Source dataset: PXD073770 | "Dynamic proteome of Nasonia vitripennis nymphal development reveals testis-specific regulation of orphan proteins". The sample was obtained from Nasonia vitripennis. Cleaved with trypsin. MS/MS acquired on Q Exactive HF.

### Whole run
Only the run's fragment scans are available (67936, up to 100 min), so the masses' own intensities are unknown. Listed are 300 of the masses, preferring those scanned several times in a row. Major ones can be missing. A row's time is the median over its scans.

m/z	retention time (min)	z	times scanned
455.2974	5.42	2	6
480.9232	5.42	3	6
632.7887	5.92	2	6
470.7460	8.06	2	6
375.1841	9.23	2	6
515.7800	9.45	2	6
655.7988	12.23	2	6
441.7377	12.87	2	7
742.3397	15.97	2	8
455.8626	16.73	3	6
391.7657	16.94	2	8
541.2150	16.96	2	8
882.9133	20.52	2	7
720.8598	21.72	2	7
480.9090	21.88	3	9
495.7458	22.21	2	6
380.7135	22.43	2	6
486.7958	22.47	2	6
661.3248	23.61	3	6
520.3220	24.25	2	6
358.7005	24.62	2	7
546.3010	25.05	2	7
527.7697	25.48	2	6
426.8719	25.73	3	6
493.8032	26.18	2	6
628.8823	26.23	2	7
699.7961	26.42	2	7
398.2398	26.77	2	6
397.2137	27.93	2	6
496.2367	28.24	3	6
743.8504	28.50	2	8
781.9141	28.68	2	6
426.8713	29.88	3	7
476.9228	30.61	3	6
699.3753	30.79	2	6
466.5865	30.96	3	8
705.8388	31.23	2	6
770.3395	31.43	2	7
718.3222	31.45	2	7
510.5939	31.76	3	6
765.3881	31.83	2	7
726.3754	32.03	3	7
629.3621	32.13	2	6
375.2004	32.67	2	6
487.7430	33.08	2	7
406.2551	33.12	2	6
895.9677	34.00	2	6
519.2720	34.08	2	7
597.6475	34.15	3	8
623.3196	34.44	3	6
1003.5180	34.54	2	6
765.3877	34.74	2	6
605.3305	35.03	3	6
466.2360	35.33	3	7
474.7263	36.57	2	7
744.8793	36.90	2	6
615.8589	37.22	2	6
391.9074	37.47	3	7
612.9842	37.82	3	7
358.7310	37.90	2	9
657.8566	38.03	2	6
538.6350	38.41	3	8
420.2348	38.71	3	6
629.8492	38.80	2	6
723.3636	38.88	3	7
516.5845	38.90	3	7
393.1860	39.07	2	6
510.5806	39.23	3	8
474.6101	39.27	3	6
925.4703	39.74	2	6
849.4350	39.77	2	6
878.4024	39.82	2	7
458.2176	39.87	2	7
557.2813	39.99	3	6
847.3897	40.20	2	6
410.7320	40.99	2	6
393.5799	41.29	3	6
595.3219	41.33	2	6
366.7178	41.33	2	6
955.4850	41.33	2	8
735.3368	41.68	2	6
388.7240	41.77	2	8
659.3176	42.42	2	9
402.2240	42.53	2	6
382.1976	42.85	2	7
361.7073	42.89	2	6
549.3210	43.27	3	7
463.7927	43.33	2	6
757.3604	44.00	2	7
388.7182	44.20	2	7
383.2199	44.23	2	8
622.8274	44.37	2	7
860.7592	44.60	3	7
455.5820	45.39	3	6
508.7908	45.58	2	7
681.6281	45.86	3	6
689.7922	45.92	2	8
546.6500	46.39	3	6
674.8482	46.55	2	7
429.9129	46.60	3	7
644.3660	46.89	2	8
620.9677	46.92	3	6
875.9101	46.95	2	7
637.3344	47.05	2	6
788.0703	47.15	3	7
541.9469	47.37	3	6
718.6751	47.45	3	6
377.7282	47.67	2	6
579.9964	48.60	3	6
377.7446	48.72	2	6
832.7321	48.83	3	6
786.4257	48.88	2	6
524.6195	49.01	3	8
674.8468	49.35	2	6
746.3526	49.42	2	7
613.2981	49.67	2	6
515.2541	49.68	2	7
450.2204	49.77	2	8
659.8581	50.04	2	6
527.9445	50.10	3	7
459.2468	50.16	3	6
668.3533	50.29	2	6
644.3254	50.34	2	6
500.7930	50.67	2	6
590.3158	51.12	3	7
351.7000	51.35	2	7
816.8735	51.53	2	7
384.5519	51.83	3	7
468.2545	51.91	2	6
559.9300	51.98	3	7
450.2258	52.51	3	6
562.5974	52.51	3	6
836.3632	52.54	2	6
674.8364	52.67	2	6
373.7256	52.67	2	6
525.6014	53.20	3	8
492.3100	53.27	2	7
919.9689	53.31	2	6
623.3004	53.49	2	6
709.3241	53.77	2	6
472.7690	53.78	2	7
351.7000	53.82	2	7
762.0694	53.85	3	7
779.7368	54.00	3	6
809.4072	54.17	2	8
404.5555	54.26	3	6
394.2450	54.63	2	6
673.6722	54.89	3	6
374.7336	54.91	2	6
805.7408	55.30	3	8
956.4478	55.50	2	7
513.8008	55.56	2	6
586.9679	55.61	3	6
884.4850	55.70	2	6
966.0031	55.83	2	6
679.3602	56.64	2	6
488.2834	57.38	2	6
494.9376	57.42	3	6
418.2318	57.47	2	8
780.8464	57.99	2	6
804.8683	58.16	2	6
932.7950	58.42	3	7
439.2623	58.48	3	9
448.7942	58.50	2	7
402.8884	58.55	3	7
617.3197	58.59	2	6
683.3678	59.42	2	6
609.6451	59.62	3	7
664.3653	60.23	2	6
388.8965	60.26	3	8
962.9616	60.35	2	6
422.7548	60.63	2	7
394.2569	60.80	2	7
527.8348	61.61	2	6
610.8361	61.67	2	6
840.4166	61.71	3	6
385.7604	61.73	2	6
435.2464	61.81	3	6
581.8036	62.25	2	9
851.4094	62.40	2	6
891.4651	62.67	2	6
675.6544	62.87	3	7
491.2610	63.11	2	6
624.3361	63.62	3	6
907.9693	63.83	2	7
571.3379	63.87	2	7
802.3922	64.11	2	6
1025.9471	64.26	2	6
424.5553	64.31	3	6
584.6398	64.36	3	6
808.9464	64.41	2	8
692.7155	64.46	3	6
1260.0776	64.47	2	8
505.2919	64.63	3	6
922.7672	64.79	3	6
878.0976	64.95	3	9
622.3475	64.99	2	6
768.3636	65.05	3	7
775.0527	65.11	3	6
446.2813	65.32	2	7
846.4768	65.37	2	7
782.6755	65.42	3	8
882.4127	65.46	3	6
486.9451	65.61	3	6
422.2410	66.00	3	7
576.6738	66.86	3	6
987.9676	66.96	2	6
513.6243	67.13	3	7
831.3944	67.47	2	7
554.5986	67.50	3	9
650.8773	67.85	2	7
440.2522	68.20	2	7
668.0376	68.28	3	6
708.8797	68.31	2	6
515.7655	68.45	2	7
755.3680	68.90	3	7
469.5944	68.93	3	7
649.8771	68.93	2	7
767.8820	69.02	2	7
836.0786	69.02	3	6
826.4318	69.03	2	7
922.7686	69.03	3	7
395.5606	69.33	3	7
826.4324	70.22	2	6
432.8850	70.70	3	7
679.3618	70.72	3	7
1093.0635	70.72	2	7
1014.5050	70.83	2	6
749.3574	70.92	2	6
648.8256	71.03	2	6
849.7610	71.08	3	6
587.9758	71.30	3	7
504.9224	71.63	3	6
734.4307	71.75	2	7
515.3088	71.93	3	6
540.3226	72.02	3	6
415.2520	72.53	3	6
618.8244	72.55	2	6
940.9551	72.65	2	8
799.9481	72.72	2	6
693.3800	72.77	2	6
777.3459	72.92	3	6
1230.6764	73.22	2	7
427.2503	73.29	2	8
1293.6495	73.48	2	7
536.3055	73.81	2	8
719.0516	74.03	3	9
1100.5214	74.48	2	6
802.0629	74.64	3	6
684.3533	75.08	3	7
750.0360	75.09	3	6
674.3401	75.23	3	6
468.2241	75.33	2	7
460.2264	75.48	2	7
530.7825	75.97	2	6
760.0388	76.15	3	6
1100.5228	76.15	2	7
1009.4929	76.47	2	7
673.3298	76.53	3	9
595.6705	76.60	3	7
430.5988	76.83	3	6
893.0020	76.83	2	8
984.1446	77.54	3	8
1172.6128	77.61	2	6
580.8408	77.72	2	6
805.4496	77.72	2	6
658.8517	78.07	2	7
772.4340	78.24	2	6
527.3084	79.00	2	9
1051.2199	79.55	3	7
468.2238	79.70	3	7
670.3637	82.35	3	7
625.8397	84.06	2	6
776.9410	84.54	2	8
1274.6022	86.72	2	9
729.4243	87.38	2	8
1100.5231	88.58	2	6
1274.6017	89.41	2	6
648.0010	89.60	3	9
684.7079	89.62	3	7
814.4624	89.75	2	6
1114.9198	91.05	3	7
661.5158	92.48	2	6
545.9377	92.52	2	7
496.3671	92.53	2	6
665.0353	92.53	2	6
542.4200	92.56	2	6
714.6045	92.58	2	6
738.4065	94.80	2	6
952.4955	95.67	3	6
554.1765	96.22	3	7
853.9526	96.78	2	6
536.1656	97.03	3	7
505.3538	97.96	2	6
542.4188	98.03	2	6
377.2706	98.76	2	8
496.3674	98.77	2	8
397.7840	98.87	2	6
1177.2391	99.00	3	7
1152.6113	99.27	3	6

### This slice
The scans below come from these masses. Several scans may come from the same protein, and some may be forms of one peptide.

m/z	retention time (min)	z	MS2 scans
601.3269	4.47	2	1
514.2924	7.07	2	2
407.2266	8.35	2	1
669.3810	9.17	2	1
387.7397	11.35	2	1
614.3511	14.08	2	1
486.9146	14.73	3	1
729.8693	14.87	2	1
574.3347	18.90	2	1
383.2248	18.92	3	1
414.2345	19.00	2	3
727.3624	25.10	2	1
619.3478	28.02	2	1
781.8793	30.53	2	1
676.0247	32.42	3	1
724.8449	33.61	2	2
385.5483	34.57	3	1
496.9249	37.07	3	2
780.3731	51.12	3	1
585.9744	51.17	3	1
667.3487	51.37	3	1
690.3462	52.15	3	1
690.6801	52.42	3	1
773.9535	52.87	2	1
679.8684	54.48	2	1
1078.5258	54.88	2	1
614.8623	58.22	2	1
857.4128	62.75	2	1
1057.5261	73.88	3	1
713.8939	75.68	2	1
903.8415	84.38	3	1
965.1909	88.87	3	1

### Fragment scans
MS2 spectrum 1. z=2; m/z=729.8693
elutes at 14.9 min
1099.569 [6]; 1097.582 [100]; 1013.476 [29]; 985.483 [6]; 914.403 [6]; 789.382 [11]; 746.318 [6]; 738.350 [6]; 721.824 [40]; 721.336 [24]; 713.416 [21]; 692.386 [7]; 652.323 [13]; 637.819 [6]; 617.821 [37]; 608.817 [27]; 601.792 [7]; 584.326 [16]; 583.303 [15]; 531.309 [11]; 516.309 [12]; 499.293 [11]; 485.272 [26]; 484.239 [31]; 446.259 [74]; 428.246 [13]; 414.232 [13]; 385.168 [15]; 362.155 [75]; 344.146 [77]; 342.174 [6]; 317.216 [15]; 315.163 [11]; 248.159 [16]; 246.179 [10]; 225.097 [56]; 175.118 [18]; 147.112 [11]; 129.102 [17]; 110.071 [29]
Fragment assignments: imm H at 110.071, y(1)-H2O at 129.102, y(1) at 147.112, b(2) at 225.097, y(2) at 248.159, b(3)-H2O at 344.146, b(3) at 362.155, internal PESA at 385.168, y(4)-H2O at 428.246, y(4) at 446.259, y(12)-H2O++ at 608.817, y(12)++ at 617.821, y(7) at 713.416, b(7) at 746.318, b(9) at 914.403, a(10) at 985.483, b(10) at 1013.476, y(11) at 1097.582
Candidate peptides:
1) SHHPESAPAVPTTK	0.99
Protein: ZU5 domain-containing protein (A0A7M7QUX3)

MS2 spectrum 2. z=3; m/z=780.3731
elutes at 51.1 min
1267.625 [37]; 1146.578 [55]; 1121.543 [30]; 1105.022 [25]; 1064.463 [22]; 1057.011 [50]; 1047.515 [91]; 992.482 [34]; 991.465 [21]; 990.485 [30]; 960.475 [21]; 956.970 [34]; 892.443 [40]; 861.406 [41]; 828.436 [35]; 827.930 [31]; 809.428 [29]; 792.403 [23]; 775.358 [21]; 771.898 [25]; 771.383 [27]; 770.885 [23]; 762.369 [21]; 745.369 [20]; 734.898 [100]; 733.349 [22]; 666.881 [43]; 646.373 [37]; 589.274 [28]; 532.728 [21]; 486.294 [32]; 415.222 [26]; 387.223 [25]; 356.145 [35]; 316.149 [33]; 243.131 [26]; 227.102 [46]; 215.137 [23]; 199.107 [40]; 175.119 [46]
Fragment assignments: y(1) at 175.119, a(2) at 199.107, b(2) at 227.102, b(3) at 356.145, y(13)++ at 734.898, y(14)++ at 792.403, y(15)++ at 827.930, y(15)++ isotope at 828.436, y(16)++ at 892.443, y(17)++ at 956.970, y(18)++ at 992.482, y(19)++ at 1057.011, y(20)++ at 1121.543
Candidate peptides:
1) PEEAEEADGPAAEEIYPPIRR	0.90
Protein: ZU5 domain-containing protein (A0A7M7QUX3)
Probably mixed in: LSDVVSVQSC[+57.0215]PEIK, charge 2, m/z 780.90; its peaks: b(3) at 316.149, y(4) at 486.294, y(6) at 733.349, y(7) at 861.406, y(8) at 960.475, y(9) at 1047.515, y(10) at 1146.578

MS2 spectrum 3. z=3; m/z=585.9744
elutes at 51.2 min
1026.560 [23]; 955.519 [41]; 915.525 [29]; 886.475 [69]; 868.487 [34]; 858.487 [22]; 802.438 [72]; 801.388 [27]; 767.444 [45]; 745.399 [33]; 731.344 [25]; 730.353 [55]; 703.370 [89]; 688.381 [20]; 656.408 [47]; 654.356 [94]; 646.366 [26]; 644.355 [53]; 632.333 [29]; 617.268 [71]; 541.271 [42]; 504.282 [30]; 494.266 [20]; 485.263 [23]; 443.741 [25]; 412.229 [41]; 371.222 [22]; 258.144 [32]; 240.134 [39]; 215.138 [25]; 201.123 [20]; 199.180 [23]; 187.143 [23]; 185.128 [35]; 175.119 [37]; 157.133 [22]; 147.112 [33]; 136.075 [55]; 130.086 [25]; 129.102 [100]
Fragment assignments: y(1)-H2O at 129.102, y(1)-NH3 at 130.086, y(1) at 147.112, y(2)-NH3 at 201.123, y(3)-NH3 at 258.144, y(4) at 412.229, y(5) at 541.271, b(5) at 617.268, y(6) at 654.356, b(6) at 730.353, y(7) at 767.444, b(7) at 801.388, y(8) at 868.487, y(9) at 955.519, y(10) at 1026.560
Candidate peptides:
1) KNQMDIASTLLEHGAK	0.99
Protein: ZU5 domain-containing protein (A0A7M7QUX3)
Probably mixed in: GSILVATDVAAR, charge 2, m/z 586.83; its peaks: y(1) at 175.119, y(6) at 632.333, y(7) at 703.370, y(8) at 802.438, y(9) at 915.525

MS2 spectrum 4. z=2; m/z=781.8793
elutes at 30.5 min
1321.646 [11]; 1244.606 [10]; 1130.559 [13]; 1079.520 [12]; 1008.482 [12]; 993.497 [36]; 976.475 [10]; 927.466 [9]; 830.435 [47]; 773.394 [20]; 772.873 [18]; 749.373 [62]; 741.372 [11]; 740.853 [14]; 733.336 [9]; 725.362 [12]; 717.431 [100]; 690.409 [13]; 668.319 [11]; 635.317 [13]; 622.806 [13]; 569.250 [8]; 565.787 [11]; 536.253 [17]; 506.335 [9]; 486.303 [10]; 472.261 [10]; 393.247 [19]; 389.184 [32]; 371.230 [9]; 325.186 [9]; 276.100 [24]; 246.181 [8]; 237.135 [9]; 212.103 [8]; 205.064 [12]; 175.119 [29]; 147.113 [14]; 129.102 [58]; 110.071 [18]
Fragment assignments: imm H at 110.071, y(1) at 175.119, b(2) at 205.064, y(4) at 486.303, y(10)++ at 565.787, b(5) at 569.250, y(11)++ at 622.806, b(6)-CH4SO at 668.319, parent-CH4SO++ at 749.373, y(8) at 830.435, y(9)-NH3 at 976.475, y(9) at 993.497, y(10) at 1130.559, y(11) at 1244.606
Candidate peptides:
1) GM[+15.9949]INHYGGETPTLR with an M+1 precursor	0.99
Protein: ZU5 domain-containing protein (A0A7M7QUX3)

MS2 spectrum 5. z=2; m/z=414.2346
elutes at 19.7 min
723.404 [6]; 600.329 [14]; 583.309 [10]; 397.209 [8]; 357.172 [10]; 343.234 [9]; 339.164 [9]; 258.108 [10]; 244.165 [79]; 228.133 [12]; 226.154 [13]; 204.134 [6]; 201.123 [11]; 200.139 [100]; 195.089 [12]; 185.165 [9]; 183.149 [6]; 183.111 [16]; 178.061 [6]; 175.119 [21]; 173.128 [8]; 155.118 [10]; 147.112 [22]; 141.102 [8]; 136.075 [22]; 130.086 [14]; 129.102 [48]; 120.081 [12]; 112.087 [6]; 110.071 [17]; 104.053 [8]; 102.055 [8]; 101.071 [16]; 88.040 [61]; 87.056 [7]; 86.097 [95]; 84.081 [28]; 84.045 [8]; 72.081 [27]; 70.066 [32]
Fragment assignments: imm P at 70.066, imm V at 72.081, imm E-H2O at 84.045, imm K-NH3 at 84.081, imm L/I at 86.097, a(1) at 87.056, imm Q at 101.071, imm E at 102.055, y(1)-H2O at 129.102, y(1)-NH3 at 130.086, y(1) at 147.112, a(2) at 200.139, y(2)-H2O at 226.154, b(2) at 228.133, y(2) at 244.165, internal QE at 258.108, b(3)-NH3 at 339.164, y(3) at 343.234, y(5)-NH3 at 583.309, y(5) at 600.329
Candidate peptides:
1) NIQEVPK	0.95
Protein: ZU5 domain-containing protein (A0A7M7QUX3)

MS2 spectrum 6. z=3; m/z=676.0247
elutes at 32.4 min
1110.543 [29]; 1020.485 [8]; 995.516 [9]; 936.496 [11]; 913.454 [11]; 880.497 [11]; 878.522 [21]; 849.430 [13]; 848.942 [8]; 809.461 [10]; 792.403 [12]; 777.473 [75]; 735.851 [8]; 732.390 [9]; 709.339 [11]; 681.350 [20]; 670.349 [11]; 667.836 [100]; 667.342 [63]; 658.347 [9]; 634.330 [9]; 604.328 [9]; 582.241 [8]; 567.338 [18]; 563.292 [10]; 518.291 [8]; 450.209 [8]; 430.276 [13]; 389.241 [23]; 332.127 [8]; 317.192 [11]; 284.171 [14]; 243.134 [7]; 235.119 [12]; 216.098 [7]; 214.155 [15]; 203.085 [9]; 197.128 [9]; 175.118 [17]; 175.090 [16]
Fragment assignments: y(1) at 175.118, b(3) at 216.098, internal PH at 235.119, y(5)++ at 284.171, y(3) at 317.192, y(7)++ at 389.241, y(4) at 430.276, b(5) at 450.209, b(6) at 563.292, y(5) at 567.338, y(17)+++ at 604.328, b(7) at 634.330, parent-NH3+++ at 670.349, y(14)++ at 732.390, y(7) at 777.473, y(16)-NH3++ at 848.942, b(9) at 849.430, y(8) at 878.522, b(11) at 1020.485
Candidate peptides:
1) GASPHLASQNGQTPLHIAAR	0.99
Protein: ZU5 domain-containing protein (A0A7M7QUX3)

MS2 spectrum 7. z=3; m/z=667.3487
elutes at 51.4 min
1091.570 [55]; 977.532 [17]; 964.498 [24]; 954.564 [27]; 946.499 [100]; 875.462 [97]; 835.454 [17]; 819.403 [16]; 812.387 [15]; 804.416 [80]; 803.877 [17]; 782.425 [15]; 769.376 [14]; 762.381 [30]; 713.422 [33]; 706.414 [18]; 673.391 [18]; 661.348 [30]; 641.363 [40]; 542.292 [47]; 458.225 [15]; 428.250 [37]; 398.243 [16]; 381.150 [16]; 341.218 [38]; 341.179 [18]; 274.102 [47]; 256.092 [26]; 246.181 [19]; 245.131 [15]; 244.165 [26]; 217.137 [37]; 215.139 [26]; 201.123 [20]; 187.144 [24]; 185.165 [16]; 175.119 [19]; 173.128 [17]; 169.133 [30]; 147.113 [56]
Fragment assignments: y(1) at 147.113, y(2) at 246.181, parent-H2O+++ at 661.348, y(6) at 706.414, b(7)-H2O at 762.381, b(14)-H2O++ at 812.387, y(7) at 835.454, y(8) at 964.498
Candidate peptides:
1) EGIHTLEKQEEFAEIVK	0.90
Protein: ZU5 domain-containing protein (A0A7M7QUX3)

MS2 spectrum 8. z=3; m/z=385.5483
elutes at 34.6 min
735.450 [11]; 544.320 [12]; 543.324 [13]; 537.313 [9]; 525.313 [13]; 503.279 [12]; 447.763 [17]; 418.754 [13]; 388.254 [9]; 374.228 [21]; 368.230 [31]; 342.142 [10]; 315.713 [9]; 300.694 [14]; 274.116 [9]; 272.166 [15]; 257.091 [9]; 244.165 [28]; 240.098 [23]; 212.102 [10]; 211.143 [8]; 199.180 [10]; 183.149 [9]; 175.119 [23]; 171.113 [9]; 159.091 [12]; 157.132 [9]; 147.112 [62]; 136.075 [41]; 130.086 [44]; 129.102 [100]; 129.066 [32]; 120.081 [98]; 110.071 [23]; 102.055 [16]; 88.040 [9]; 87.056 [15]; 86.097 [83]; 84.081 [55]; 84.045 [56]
Fragment assignments: imm K-NH3 at 84.081, imm L/I at 86.097, a(1) at 87.056, imm H at 110.071, imm F at 120.081, y(1)-H2O at 129.102, y(1)-NH3 at 130.086, y(1) at 147.112, internal VA at 171.113, internal PL-CO at 183.149, internal PL at 211.143, y(7)++ at 368.230, y(4) at 388.254, y(8)++ at 418.754, y(5) at 525.313, y(7) at 735.450
Candidate peptides:
1) NGFTPLHVAAK	0.99
Protein: ZU5 domain-containing protein (A0A7M7QUX3)

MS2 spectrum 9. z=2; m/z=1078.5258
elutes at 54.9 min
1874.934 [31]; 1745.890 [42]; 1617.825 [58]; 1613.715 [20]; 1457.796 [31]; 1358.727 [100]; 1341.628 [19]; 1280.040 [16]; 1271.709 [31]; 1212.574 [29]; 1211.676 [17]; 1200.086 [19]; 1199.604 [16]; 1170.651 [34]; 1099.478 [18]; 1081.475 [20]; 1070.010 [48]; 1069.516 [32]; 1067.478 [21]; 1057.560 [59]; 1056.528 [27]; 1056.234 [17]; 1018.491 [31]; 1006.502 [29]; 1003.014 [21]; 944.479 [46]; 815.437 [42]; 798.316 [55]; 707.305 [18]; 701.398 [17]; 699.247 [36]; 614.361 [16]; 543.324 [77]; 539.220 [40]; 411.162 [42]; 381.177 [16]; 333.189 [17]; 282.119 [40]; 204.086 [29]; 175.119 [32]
Fragment assignments: y(1) at 175.119, b(3) at 282.119, y(3) at 333.189, b(4) at 411.162, b(5) at 539.220, y(5) at 543.324, y(6) at 614.361, b(6) at 699.247, y(7) at 701.398, b(7) at 798.316, y(8) at 815.437, y(9) at 944.479, y(18)++ at 1006.502, y(10) at 1057.560, parent-H2O++ at 1069.516, parent-NH3++ at 1070.010, b(10)-H2O at 1081.475, b(10) at 1099.478, y(11) at 1170.651, b(11) at 1212.574, y(12) at 1271.709, b(12) at 1341.628, y(13) at 1358.727, y(14) at 1457.796, b(15) at 1613.715, y(15) at 1617.825, y(16) at 1745.890, y(17) at 1874.934
Candidate peptides:
1) SGHEQC[+57.0215]VSTLLENSAPISAR	0.99
Protein: ZU5 domain-containing protein (A0A7M7QUX3)

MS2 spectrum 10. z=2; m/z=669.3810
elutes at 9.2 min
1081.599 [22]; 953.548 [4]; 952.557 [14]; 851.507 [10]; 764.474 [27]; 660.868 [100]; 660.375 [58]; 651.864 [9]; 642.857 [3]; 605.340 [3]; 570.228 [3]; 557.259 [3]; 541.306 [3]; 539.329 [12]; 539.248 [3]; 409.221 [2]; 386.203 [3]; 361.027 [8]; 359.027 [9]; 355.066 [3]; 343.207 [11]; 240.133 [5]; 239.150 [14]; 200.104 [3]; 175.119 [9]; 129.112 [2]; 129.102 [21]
Fragment assignments: imm R at 129.112, y(1) at 175.119, b(2)-H2O at 239.150, b(2)-NH3 at 240.133, y(3) at 343.207, b(3) at 386.203, y(5) at 539.329, y(10)++ at 541.306, b(5)-NH3 at 557.259, y(11)++ at 605.340, parent-H2O++ at 660.375, parent-NH3++ at 660.868, y(7) at 764.474, y(8) at 851.507, y(9) at 952.557, y(10) at 1081.599
Candidate peptides:
1) QKETSPKPVPAR	0.99
Protein: ZU5 domain-containing protein (A0A7M7QUX3)

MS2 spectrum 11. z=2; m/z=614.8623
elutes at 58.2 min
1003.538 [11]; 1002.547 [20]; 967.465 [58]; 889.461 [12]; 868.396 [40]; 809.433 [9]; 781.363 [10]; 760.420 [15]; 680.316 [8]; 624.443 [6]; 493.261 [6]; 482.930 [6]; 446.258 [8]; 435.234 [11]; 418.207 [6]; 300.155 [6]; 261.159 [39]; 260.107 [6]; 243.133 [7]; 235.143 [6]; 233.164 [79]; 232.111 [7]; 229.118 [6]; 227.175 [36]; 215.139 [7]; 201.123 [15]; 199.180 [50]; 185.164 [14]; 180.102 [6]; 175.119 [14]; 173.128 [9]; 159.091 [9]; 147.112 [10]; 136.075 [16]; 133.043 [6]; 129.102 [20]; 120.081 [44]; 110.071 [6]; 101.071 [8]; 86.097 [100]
Fragment assignments: imm L/I at 86.097, y(1)-H2O at 129.102, y(1) at 147.112, a(2) at 199.180, y(2)-NH3 at 201.123, b(2) at 227.175, internal IDA at 300.155, y(4) at 446.258, y(10)-NH3++ at 493.261, y(8) at 760.420, y(9) at 889.461, y(10) at 1002.547
Candidate peptides:
1) ILLESGAVIDAK	0.90
Protein: ZU5 domain-containing protein (A0A7M7QUX3)
Probably mixed in: FIVSTNMPYR, charge 2, m/z 614.31; its peaks: y(1) at 175.119, b(2) at 261.159, y(3) at 435.234, y(5) at 680.316, y(6) at 781.363, y(7) at 868.396, y(8) at 967.465

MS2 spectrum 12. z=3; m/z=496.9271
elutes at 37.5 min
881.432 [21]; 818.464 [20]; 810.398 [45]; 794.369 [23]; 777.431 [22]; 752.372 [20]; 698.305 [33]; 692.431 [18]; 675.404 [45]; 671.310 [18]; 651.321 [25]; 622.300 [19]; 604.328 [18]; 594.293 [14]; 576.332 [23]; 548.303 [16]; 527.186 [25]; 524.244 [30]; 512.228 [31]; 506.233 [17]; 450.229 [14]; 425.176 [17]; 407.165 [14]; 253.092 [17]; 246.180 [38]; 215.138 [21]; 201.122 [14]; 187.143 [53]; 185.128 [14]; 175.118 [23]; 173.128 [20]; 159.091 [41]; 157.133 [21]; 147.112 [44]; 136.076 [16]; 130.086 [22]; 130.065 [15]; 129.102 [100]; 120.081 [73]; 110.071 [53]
Fragment assignments: imm H at 110.071, imm F at 120.081, y(1)-H2O at 129.102, y(1)-NH3 at 130.086, y(1) at 147.112, y(2) at 246.180, b(2) at 253.092, b(4)-H2O at 407.165, b(4) at 425.176, b(5)-H2O at 506.233, b(5) at 524.244, y(5) at 604.328, b(11)++ at 622.300, b(6) at 671.310, y(7) at 818.464
Candidate peptides:
1) HDATVFTLDKDVK	0.99
Protein: ZU5 domain-containing protein (A0A7M7QUX3)

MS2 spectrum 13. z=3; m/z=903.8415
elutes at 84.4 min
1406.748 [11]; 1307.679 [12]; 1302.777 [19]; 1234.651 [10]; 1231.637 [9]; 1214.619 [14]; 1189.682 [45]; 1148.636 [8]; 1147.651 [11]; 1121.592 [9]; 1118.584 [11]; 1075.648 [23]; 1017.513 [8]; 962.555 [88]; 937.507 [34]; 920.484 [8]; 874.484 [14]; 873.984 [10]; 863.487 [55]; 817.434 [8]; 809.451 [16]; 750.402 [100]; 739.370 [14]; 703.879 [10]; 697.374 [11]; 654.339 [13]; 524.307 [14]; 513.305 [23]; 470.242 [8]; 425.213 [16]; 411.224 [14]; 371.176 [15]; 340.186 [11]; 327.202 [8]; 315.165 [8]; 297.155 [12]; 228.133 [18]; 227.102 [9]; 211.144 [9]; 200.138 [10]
Fragment assignments: internal LN-CO at 200.138, internal PL at 211.144, internal EP at 227.102, internal LN at 228.133, internal PAQ at 297.155, internal KGE at 315.165, internal VLN at 327.202, internal LPE at 340.186, internal PLC[+57.0215] at 371.176, y(3) at 411.224, internal PAQQ at 425.213, internal PLC[+57.0215]V at 470.242, b(5) at 513.305, y(4) at 524.307, b(12)++ at 654.339, internal PLC[+57.0215]VLN at 697.374, b(13)++ at 703.879, y(6) at 750.402, b(8) at 809.451, b(15)++ at 817.434, y(7) at 863.487, b(16)++ at 873.984, b(16)++ isotope at 874.484, b(9)-NH3 at 920.484, b(9) at 937.507, y(8) at 962.555, y(9) at 1075.648, b(11) at 1147.651, y(10) at 1189.682, y(11) at 1302.777, b(12) at 1307.679, b(13) at 1406.748
Candidate peptides:
1) VVKGEPAQQPLC[+57.0215]VLNIVLPEITYK with an M+1 precursor	0.99
Protein: ZU5 domain-containing protein (A0A7M7QUX3)

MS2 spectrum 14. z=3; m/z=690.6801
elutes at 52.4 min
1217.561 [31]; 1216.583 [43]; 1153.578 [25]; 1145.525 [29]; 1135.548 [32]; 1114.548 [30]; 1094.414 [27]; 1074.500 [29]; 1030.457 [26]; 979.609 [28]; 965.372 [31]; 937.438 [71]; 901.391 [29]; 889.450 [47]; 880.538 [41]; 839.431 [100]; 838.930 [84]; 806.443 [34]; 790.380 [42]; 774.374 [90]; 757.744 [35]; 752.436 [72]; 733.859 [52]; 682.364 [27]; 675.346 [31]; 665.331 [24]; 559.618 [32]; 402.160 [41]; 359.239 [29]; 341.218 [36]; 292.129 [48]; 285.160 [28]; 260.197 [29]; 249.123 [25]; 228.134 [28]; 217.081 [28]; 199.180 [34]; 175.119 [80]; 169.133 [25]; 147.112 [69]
Fragment assignments: y(1) at 175.119, b(3) at 292.129, y(3) at 359.239, y(12)++ at 665.331, b(14)++ at 733.859, y(7) at 774.374, y(15)++ at 838.930, y(15)++ isotope at 839.431, y(16)++ at 889.450, y(8) at 937.438, y(9) at 1074.500, y(10) at 1145.525, y(11) at 1216.583
Candidate peptides:
1) SGFTPLHIAAHYGNEDIAR with an M+1 precursor	0.99
Protein: ZU5 domain-containing protein (A0A7M7QUX3)

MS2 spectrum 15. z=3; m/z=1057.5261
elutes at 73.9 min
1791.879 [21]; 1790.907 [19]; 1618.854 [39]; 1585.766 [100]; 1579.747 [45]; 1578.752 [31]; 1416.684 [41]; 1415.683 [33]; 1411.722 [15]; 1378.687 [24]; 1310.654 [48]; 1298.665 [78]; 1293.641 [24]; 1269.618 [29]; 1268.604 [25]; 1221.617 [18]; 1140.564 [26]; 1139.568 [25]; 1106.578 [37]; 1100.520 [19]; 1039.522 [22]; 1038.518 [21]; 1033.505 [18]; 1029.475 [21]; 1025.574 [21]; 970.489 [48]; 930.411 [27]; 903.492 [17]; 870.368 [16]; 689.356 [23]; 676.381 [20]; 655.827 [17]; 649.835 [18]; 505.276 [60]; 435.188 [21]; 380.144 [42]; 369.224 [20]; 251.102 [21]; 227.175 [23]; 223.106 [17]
Fragment assignments: b(2) at 227.175, y(12)++ at 655.827, y(8) at 930.411, y(9) at 1029.475, y(10) at 1100.520, y(12)-NH3 at 1293.641, y(12) at 1310.654, y(13) at 1411.722, y(27)++ at 1415.683
Candidate peptides:
1) ILLNNGANQSLATEDGFTPLAVAM[+15.9949]QQGHDK with an M+1 precursor	0.40
2) ILLNN[+0.9840]GANQSLATEDGFTPLAVAM[+15.9949]QQGHDK	0.15
Protein: ZU5 domain-containing protein (A0A7M7QUX3), if the peptide is right

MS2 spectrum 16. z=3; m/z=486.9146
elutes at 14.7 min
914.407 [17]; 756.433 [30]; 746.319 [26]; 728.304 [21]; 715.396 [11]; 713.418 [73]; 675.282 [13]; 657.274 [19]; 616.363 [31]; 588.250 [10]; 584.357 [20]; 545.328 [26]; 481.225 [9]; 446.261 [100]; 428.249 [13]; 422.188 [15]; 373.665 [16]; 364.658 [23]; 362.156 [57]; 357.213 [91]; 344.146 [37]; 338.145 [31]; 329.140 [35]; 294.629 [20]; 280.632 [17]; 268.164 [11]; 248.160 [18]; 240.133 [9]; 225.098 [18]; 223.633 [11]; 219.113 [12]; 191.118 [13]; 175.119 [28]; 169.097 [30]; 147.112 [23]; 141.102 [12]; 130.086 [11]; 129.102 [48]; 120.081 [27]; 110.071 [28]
The same neutral mass as scan 1, at another charge and at about the same time. The peaks in common include scan 1's b(2), b(3), b(7), b(9), y(1), y(2), y(4) and y(7).
Fragment assignments: imm H at 110.071, y(1)-H2O at 129.102, y(1)-NH3 at 130.086, internal AP-CO at 141.102, y(1) at 147.112, internal AP at 169.097, y(4)++ at 223.633, b(2) at 225.098, internal APA at 240.133, y(2) at 248.160, internal PAV at 268.164, b(5)++ at 294.629, b(6)-H2O++ at 329.140, b(6)++ at 338.145, b(3)-H2O at 344.146, y(7)++ at 357.213, b(3) at 362.156, b(7)-H2O++ at 364.658, b(7)++ at 373.665, b(8)++ at 422.188, y(4)-H2O at 428.249, y(4) at 446.261, y(5) at 545.328, b(5) at 588.250, y(6) at 616.363, b(6)-H2O at 657.274, b(6) at 675.282, y(7) at 713.418, b(7)-H2O at 728.304, b(7) at 746.319, b(9) at 914.407
Candidate peptides:
1) SHHPESAPAVPTTK	0.99
Protein: ZU5 domain-containing protein (A0A7M7QUX3)

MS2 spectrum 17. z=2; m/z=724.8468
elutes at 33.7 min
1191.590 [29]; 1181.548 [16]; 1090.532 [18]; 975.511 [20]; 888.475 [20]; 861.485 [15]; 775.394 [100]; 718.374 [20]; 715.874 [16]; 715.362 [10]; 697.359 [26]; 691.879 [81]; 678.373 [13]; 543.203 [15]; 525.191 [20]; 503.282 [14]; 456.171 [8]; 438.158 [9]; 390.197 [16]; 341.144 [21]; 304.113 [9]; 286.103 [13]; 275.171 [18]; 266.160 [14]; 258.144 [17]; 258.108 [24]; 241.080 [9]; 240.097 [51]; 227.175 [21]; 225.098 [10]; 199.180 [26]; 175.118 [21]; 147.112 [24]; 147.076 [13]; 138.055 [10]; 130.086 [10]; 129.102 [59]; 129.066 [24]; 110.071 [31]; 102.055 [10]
Fragment assignments: a(1) at 102.055, y(1)-H2O at 129.102, y(1)-NH3 at 130.086, y(1) at 147.112, b(2)-H2O at 240.097, b(2)-NH3 at 241.080, b(2) at 258.108, y(2)-NH3 at 258.144, y(2) at 275.171, internal TDS-H2O at 286.103, internal TDS at 304.113, b(3)-H2O at 341.144, y(3) at 390.197, b(4)-H2O at 456.171, y(4) at 503.282, b(5)-H2O at 543.203, y(6) at 718.374, y(7) at 775.394, y(8) at 888.475, y(9) at 975.511, y(10) at 1090.532, y(11) at 1191.590
Candidate peptides:
1) EQTDSIGSQLDQK	0.99
Protein: ZU5 domain-containing protein (A0A7M7QUX3)

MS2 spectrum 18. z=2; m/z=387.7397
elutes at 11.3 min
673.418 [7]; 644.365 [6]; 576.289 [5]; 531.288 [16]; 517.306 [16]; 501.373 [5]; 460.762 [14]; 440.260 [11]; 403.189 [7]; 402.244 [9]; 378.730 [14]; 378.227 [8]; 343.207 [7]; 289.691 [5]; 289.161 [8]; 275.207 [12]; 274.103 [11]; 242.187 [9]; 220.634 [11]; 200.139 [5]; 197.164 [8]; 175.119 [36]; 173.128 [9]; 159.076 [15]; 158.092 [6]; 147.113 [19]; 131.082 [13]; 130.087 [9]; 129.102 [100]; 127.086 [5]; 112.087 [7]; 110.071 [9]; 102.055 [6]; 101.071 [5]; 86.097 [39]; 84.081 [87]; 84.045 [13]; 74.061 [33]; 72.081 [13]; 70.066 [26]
Fragment assignments: a(1) at 74.061, imm K-NH3 at 84.081, imm L/I at 86.097, y(1)-H2O at 129.102, y(1)-NH3 at 130.087, a(2) at 131.082, y(1) at 147.113, b(2) at 159.076, b(3) at 274.103, y(2) at 275.207, parent-H2O++ at 378.730, y(4) at 501.373, y(6) at 673.418
Candidate peptides:
1) TGDIIKK	0.99
Protein: ZU5 domain-containing protein (A0A7M7QUX3)

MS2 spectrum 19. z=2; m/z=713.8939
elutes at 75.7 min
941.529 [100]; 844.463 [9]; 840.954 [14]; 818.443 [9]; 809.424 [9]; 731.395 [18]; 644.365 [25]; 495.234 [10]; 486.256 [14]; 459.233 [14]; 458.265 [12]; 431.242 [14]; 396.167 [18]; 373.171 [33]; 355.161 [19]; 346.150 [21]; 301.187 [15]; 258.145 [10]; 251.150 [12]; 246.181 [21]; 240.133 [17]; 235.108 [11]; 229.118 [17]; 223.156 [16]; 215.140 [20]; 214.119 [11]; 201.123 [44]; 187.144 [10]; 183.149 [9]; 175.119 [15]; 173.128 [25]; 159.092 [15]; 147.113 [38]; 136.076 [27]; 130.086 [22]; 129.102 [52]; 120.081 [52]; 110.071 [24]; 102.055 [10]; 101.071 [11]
Fragment assignments: imm E at 102.055, y(1)-H2O at 129.102, y(1)-NH3 at 130.086, y(1) at 147.113, b(3)-H2O at 240.133, b(3) at 258.145, b(4)-H2O at 355.161, b(4) at 373.171, b(5) at 486.256, y(6) at 644.365, y(7) at 731.395, y(9) at 941.529
Candidate peptides:
1) GSLDLPLSPSALEK	0.99
Protein: ZU5 domain-containing protein (A0A7M7QUX3)

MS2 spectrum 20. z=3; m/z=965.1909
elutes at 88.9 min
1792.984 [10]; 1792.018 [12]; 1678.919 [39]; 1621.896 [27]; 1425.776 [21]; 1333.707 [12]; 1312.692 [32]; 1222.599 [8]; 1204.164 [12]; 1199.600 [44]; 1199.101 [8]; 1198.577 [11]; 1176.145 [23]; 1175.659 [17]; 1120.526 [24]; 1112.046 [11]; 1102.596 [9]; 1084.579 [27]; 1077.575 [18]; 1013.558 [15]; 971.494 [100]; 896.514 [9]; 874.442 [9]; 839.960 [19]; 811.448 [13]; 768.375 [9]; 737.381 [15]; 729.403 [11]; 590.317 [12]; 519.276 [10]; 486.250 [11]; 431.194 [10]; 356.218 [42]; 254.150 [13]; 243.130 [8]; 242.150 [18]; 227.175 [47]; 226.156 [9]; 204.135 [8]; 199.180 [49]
Fragment assignments: a(2) at 199.180, y(2) at 204.135, b(2) at 227.175, internal GPV at 254.150, b(3) at 356.218, internal IEMG at 431.194, y(9)++ at 486.250, y(5) at 519.276, y(6) at 590.317, y(7) at 737.381, y(15)++ at 811.448, y(16)++ at 839.960, y(8) at 874.442, y(17)++ at 896.514, y(9) at 971.494, y(19)++ at 1013.558, y(21)++ at 1077.575, y(10) at 1084.579, y(23)++ at 1175.659, y(11) at 1199.600, y(24)++ at 1204.164, y(12) at 1312.692, y(13) at 1425.776, y(15) at 1621.896, y(16) at 1678.919, y(17) at 1792.018
Candidate peptides:
1) IIEMGPVGASFLGPVLIDIPHFASVEGK	0.99
Protein: ZU5 domain-containing protein (A0A7M7QUX3)

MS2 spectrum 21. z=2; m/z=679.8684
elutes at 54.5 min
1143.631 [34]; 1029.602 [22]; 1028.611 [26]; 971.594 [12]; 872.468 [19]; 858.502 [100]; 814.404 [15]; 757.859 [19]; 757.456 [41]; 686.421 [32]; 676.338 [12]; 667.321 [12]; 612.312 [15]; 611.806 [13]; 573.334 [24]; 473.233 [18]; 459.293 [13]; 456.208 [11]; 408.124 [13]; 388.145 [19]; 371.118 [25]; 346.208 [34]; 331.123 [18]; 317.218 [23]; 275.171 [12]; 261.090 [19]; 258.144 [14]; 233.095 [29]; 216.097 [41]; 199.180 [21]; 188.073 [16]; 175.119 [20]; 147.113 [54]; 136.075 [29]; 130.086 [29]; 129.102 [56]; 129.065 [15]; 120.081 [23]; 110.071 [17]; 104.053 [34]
Fragment assignments: y(1)-H2O at 129.102, y(1)-NH3 at 130.086, y(1) at 147.113, b(2) at 216.097, y(2)-NH3 at 258.144, y(2) at 275.171, b(3) at 331.123, y(3) at 346.208, b(4)-NH3 at 371.118, b(4) at 388.145, y(4) at 459.293, y(5) at 573.334, y(6) at 686.421, y(7) at 757.456, y(8) at 858.502, y(9) at 971.594, y(10) at 1028.611, y(11) at 1143.631
Candidate peptides:
1) TNDGLTALNIAQK	0.99
Protein: ZU5 domain-containing protein (A0A7M7QUX3)

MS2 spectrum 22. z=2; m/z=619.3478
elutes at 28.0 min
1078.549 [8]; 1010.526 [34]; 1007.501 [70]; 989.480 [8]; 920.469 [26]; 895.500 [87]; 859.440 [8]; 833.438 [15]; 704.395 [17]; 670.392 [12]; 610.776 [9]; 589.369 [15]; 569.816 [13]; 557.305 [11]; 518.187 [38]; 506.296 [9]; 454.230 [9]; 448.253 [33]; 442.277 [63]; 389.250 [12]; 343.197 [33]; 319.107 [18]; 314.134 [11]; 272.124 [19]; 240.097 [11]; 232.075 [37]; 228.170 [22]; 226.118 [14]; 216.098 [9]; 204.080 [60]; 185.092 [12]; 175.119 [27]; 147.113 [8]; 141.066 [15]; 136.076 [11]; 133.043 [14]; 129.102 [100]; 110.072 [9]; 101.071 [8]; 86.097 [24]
Fragment assignments: imm L/I at 86.097, imm Q at 101.071, y(1) at 175.119, b(2) at 228.170, b(3) at 343.197, y(4) at 442.277, y(8)++ at 448.253, internal DPQL at 454.230, y(5) at 557.305, y(10)++ at 569.816, y(6) at 670.392, y(8) at 895.500, y(9) at 1010.526
Candidate peptides:
1) VKDPQLDPVAR	0.99
Protein: ZU5 domain-containing protein (A0A7M7QUX3)
Probably mixed in: C[+57.0215]ASSEDTVTLR, charge 2, m/z 619.79; its peaks: b(2) at 232.075, b(3) at 319.107, y(3) at 389.250, y(5) at 589.369, y(6) at 704.395, y(7) at 833.438, y(8) at 920.469, y(9) at 1007.501

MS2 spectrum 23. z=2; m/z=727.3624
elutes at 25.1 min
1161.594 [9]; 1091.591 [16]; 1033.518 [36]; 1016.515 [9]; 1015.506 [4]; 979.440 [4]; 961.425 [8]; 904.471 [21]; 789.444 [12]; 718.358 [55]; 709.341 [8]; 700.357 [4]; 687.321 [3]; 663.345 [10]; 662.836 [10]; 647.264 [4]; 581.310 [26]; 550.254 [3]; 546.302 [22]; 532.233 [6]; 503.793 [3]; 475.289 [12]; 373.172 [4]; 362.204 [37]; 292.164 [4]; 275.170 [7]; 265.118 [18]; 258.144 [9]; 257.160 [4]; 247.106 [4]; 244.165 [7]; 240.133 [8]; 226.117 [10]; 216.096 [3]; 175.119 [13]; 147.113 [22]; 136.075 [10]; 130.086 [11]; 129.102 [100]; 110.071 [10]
Fragment assignments: y(1)-H2O at 129.102, y(1)-NH3 at 130.086, imm Y at 136.075, y(1) at 147.113, internal SQ at 216.096, y(2)-H2O at 257.160, y(2)-NH3 at 258.144, a(2) at 265.118, y(2) at 275.170, internal YK at 292.164, y(3) at 362.204, internal KED at 373.172, y(4) at 475.289, b(4)-H2O at 532.233, b(4) at 550.254, y(10)++ at 581.310, b(5)-H2O at 647.264, y(11)++ at 662.836, parent-H2O++ at 718.358, y(7) at 789.444, y(8) at 904.471, b(8)-H2O at 961.425, b(8) at 979.440, y(9)-H2O at 1015.506, y(9) at 1033.518, y(10) at 1161.594
Candidate peptides:
1) EYKEDSNIISQK	0.99
Protein: ZU5 domain-containing protein (A0A7M7QUX3)

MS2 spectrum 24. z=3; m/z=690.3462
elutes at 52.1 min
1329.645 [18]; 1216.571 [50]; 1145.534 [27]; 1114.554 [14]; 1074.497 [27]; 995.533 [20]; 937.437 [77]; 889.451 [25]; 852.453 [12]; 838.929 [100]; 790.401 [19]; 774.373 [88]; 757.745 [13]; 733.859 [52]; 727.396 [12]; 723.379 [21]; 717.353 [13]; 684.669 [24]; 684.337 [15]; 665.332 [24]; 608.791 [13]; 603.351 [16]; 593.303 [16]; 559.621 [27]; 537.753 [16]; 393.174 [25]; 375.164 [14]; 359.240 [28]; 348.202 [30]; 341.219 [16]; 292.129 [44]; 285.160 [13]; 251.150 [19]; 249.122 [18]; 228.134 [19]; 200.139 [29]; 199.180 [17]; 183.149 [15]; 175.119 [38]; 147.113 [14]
Fragment assignments: y(1) at 175.119, internal FT at 249.122, internal LH at 251.150, b(3) at 292.129, internal PLH at 348.202, y(3) at 359.240, b(4)-H2O at 375.164, b(4) at 393.174, y(9)++ at 537.753, y(16)+++ at 593.303, y(11)++ at 608.791, y(12)++ at 665.332, parent-H2O+++ at 684.337, parent-NH3+++ at 684.669, y(6) at 717.353, b(14)++ at 733.859, y(7) at 774.373, y(14)++ at 790.401, y(15)++ at 838.929, y(16)++ at 889.451, y(8) at 937.437, b(10) at 995.533, y(9) at 1074.497, y(10) at 1145.534, y(11) at 1216.571, y(12) at 1329.645
Candidate peptides:
1) SGFTPLHIAAHYGNEDIAR	0.99
Protein: ZU5 domain-containing protein (A0A7M7QUX3)

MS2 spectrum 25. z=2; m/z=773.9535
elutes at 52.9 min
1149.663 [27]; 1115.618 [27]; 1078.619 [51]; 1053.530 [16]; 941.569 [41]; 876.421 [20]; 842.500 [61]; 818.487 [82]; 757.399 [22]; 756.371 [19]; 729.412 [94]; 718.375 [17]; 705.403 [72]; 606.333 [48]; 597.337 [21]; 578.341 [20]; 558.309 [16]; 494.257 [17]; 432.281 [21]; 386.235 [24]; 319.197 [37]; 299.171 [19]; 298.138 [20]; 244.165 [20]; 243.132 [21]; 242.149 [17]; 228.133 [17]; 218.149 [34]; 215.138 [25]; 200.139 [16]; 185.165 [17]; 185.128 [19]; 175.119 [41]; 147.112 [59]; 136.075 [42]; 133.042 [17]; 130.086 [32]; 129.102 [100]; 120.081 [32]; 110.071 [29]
Fragment assignments: imm H at 110.071, a(2) at 129.102, y(1)-NH3 at 130.086, y(1) at 147.112, y(2)-H2O at 200.139, internal LT at 215.138, y(2) at 218.149, internal LQ at 242.149, internal EL at 243.132, internal PAE at 298.138, internal GLQ at 299.171, y(3) at 319.197, y(4) at 432.281, b(11)++ at 558.309, a(6) at 578.341, b(6) at 606.333, b(7) at 705.403, y(7) at 729.412, b(8) at 818.487, y(8) at 842.500, y(9) at 941.569, y(10) at 1078.619, b(11) at 1115.618, y(11) at 1149.663
Candidate peptides:
1) VGLQAHVIPAELTAK	0.99
Protein: ZU5 domain-containing protein (A0A7M7QUX3)

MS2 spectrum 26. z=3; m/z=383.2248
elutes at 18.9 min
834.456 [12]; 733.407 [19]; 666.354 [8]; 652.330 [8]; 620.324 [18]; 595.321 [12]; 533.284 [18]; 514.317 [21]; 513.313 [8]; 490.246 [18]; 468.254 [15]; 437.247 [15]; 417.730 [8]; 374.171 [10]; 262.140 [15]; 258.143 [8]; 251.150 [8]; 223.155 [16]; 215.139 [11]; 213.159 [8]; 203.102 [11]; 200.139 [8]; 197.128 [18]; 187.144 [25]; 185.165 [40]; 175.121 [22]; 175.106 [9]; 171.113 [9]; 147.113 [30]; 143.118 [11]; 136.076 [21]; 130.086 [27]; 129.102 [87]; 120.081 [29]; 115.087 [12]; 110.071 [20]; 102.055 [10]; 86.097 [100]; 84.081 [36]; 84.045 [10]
Fragment assignments: imm E-H2O at 84.045, imm K-NH3 at 84.081, imm L/I at 86.097, imm E at 102.055, y(1)-H2O at 129.102, y(1)-NH3 at 130.086, y(1) at 147.113, a(2) at 185.165, y(3)++ at 203.102, b(2) at 213.159, y(2)-H2O at 258.143, y(7)++ at 417.730, y(8)++ at 468.254, y(5) at 620.324, y(6) at 733.407, y(7) at 834.456
Candidate peptides:
1) VITTLSKEEK	0.99
Protein: ZU5 domain-containing protein (A0A7M7QUX3)

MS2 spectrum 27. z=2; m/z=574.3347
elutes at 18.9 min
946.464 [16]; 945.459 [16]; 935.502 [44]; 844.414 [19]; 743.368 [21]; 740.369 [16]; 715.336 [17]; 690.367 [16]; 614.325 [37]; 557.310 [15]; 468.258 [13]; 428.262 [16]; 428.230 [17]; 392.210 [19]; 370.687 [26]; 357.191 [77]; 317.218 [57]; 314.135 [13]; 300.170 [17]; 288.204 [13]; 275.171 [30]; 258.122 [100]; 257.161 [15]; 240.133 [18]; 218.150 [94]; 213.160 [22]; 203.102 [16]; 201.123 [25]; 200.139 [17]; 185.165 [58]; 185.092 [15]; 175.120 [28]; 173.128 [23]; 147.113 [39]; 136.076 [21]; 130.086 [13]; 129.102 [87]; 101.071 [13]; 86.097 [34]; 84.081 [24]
Same neutral mass as scan 26, at another charge and at about the same time. Recurring here: that scan's b(2), y(1) and y(8)++.
Fragment assignments: imm K-NH3 at 84.081, imm L/I at 86.097, y(1)-H2O at 129.102, y(1)-NH3 at 130.086, y(1) at 147.113, a(2) at 185.165, b(2) at 213.160, y(8)++ at 468.258, y(8) at 935.502
Candidate peptides:
1) VITTLSKEEK	0.60
Protein: ZU5 domain-containing protein (A0A7M7QUX3), if the peptide is right
Probably mixed in: VTTTEGEPVGR, charge 2, m/z 573.29; its peaks: y(1) at 175.120, b(2) at 201.123, y(4) at 428.262, y(6) at 614.325, y(7) at 743.368, y(8) at 844.414, y(9) at 945.459

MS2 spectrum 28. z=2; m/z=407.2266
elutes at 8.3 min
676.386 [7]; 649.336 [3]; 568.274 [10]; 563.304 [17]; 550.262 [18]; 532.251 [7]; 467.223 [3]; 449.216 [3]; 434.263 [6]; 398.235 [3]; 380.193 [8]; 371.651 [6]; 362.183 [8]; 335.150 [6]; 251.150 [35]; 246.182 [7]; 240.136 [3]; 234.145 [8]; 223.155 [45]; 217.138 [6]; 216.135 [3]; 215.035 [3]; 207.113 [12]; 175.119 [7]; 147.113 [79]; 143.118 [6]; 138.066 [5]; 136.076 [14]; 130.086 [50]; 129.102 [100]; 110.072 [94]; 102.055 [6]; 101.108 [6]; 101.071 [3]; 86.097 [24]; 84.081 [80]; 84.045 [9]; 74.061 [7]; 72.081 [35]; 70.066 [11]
Fragment assignments: imm V at 72.081, imm T at 74.061, imm E-H2O at 84.045, imm K-NH3 at 84.081, imm L/I at 86.097, imm K at 101.108, imm E at 102.055, imm H at 110.072, y(1)-H2O at 129.102, y(1)-NH3 at 130.086, y(1) at 147.113, a(2) at 223.155, y(2) at 246.182, b(2) at 251.150, b(3)-H2O at 362.183, b(3) at 380.193, y(4) at 434.263, b(4)-H2O at 449.216, b(4) at 467.223, b(5)-H2O at 550.262, y(5) at 563.304, b(5) at 568.274, b(6)-H2O at 649.336, y(6) at 676.386
Candidate peptides:
1) HIESTVK	0.99
Protein: ZU5 domain-containing protein (A0A7M7QUX3)

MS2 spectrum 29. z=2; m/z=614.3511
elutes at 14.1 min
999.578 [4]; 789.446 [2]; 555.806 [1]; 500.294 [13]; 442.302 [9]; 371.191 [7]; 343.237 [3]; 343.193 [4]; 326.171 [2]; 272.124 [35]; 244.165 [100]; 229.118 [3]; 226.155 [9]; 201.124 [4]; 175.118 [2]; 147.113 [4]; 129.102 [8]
Fragment assignments: y(1)-H2O at 129.102, y(1) at 147.113, a(2) at 201.124, b(2) at 229.118, b(3) at 326.171, y(9)++ at 500.294, y(10)-H2O++ at 555.806, y(7) at 789.446, y(9) at 999.578
Candidate peptides:
1) VEPLKEADKAK	0.90
Protein: ZU5 domain-containing protein (A0A7M7QUX3)

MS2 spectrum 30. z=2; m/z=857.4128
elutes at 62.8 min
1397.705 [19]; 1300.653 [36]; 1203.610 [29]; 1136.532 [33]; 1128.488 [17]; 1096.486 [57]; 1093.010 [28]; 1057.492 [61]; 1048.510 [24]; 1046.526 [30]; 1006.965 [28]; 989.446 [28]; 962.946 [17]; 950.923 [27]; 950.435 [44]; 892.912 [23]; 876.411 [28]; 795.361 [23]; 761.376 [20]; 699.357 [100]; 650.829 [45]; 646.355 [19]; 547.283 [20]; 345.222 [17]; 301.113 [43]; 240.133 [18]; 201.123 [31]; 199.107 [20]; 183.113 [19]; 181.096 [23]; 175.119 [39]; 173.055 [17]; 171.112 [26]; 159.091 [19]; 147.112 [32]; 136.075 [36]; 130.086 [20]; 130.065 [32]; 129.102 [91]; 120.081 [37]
Fragment assignments: y(1) at 175.119, y(12)++ at 650.829, y(13)++ at 699.357, y(11) at 1203.610, y(12) at 1300.653, y(13) at 1397.705
Candidate peptides:
1) MANPPPLMEGESLATR	0.60
Protein: ZU5 domain-containing protein (A0A7M7QUX3), if the peptide is right

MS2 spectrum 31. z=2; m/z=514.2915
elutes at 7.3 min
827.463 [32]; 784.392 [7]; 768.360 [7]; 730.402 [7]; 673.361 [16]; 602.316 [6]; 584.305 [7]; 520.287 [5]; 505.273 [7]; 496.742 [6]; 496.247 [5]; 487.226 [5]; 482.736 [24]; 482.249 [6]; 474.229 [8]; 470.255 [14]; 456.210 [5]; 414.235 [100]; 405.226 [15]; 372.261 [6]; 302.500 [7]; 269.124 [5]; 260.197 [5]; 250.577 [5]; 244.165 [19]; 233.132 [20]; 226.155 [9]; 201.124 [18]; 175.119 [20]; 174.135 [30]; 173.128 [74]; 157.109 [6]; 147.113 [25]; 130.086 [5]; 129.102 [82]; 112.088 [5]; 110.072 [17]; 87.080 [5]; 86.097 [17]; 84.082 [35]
Fragment assignments: imm K-NH3 at 84.082, imm L/I at 86.097, y(1)-H2O at 129.102, y(1)-NH3 at 130.086, y(1) at 147.113, a(2) at 173.128, b(2) at 201.124, y(2)-H2O at 226.155, y(2) at 244.165, y(3) at 372.261, y(7)-H2O++ at 405.226, y(7)++ at 414.235, internal PKDD at 456.210, y(5)-H2O at 584.305, y(5) at 602.316, y(7) at 827.463
Candidate peptides:
1) SLPKDDKPK	0.99
Protein: ZU5 domain-containing protein (A0A7M7QUX3)

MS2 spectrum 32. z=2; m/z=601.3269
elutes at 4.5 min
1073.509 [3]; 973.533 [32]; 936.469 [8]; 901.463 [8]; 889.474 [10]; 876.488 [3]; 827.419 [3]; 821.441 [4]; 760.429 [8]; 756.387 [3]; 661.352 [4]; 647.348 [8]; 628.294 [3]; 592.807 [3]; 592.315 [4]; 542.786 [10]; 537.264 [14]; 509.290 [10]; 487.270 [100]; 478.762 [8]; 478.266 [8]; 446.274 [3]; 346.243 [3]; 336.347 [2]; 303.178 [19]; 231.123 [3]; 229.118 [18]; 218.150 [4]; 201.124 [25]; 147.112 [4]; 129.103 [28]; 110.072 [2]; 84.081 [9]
Fragment assignments: imm K-NH3 at 84.081, y(1)-H2O at 129.103, y(1) at 147.112, a(2) at 201.124, y(2) at 218.150, b(2) at 229.118, y(3) at 346.243, y(9)-H2O++ at 478.266, y(9)++ at 487.270, y(10)-H2O++ at 542.786, parent-H2O++ at 592.315, parent-NH3++ at 592.807, internal PSKEAD at 628.294, y(6) at 661.352, y(8) at 876.488, y(9) at 973.533
Candidate peptides:
1) VEPSKEADKAK	0.99
Protein: ZU5 domain-containing protein (A0A7M7QUX3)

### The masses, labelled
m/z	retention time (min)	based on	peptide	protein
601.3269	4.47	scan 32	VEPSKEADKAK	ZU5 domain-containing protein (A0A7M7QUX3)
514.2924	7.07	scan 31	SLPKDDKPK	ZU5 domain-containing protein (A0A7M7QUX3)
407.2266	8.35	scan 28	HIESTVK	ZU5 domain-containing protein (A0A7M7QUX3)
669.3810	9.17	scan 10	QKETSPKPVPAR	ZU5 domain-containing protein (A0A7M7QUX3)
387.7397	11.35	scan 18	TGDIIKK	ZU5 domain-containing protein (A0A7M7QUX3)
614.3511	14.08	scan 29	VEPLKEADKAK	ZU5 domain-containing protein (A0A7M7QUX3)
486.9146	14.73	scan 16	SHHPESAPAVPTTK	ZU5 domain-containing protein (A0A7M7QUX3)
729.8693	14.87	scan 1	SHHPESAPAVPTTK	ZU5 domain-containing protein (A0A7M7QUX3)
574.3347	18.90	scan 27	VITTLSKEEK (uncertain)	ZU5 domain-containing protein (A0A7M7QUX3), if the peptide is right
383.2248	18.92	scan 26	VITTLSKEEK	ZU5 domain-containing protein (A0A7M7QUX3)
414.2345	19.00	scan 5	NIQEVPK	ZU5 domain-containing protein (A0A7M7QUX3)
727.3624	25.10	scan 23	EYKEDSNIISQK	ZU5 domain-containing protein (A0A7M7QUX3)
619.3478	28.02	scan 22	VKDPQLDPVAR	ZU5 domain-containing protein (A0A7M7QUX3)
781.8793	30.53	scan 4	GM[+15.9949]INHYGGETPTLR with an M+1 precursor	ZU5 domain-containing protein (A0A7M7QUX3)
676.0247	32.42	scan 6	GASPHLASQNGQTPLHIAAR	ZU5 domain-containing protein (A0A7M7QUX3)
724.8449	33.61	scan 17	EQTDSIGSQLDQK	ZU5 domain-containing protein (A0A7M7QUX3)
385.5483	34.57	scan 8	NGFTPLHVAAK	ZU5 domain-containing protein (A0A7M7QUX3)
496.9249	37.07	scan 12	HDATVFTLDKDVK	ZU5 domain-containing protein (A0A7M7QUX3)
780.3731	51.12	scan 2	PEEAEEADGPAAEEIYPPIRR	ZU5 domain-containing protein (A0A7M7QUX3)
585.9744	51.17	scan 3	KNQMDIASTLLEHGAK	ZU5 domain-containing protein (A0A7M7QUX3)
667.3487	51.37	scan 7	EGIHTLEKQEEFAEIVK	ZU5 domain-containing protein (A0A7M7QUX3)
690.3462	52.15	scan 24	SGFTPLHIAAHYGNEDIAR	ZU5 domain-containing protein (A0A7M7QUX3)
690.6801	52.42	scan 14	SGFTPLHIAAHYGNEDIAR with an M+1 precursor	ZU5 domain-containing protein (A0A7M7QUX3)
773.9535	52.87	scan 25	VGLQAHVIPAELTAK	ZU5 domain-containing protein (A0A7M7QUX3)
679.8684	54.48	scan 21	TNDGLTALNIAQK	ZU5 domain-containing protein (A0A7M7QUX3)
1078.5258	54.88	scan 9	SGHEQC[+57.0215]VSTLLENSAPISAR	ZU5 domain-containing protein (A0A7M7QUX3)
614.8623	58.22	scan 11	ILLESGAVIDAK	ZU5 domain-containing protein (A0A7M7QUX3)
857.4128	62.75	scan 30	MANPPPLMEGESLATR (uncertain)	ZU5 domain-containing protein (A0A7M7QUX3), if the peptide is right
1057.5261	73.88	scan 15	ILLNNGANQSLATEDGFTPLAVAM[+15.9949]QQGHDK with an M+1 precursor (only a guess)	ZU5 domain-containing protein (A0A7M7QUX3), if the peptide is right
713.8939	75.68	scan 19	GSLDLPLSPSALEK	ZU5 domain-containing protein (A0A7M7QUX3)
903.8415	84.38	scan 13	VVKGEPAQQPLC[+57.0215]VLNIVLPEITYK with an M+1 precursor	ZU5 domain-containing protein (A0A7M7QUX3)
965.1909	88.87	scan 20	IIEMGPVGASFLGPVLIDIPHFASVEGK	ZU5 domain-containing protein (A0A7M7QUX3)

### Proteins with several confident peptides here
- Scans 1, 2, 3, 4, 5, 6, 7, 8, 9, 10, 11, 12, 13, 14, 16, 17, 18, 19, 20, 21, 22, 23, 24, 25, 26, 28, 29, 31 and 32: 27 peptides of ZU5 domain-containing protein (A0A7M7QUX3). These scans cover residues 2-22, 226-244, 278-289, 303-322, 556-566, 613-648, 785-797, 978-1005, 1105-1119, 1157-1170, 1217-1223, 1265-1281, 1329-1339, 1348-1383, 1423-1449, 1676-1682, 1768-1779, 1979-1991, 2040-2053, 2092-2108, 2133-2143, 2166-2176 and 2218-2226 of its 5120 residues. Scans 15, 27 and 30 may belong here too.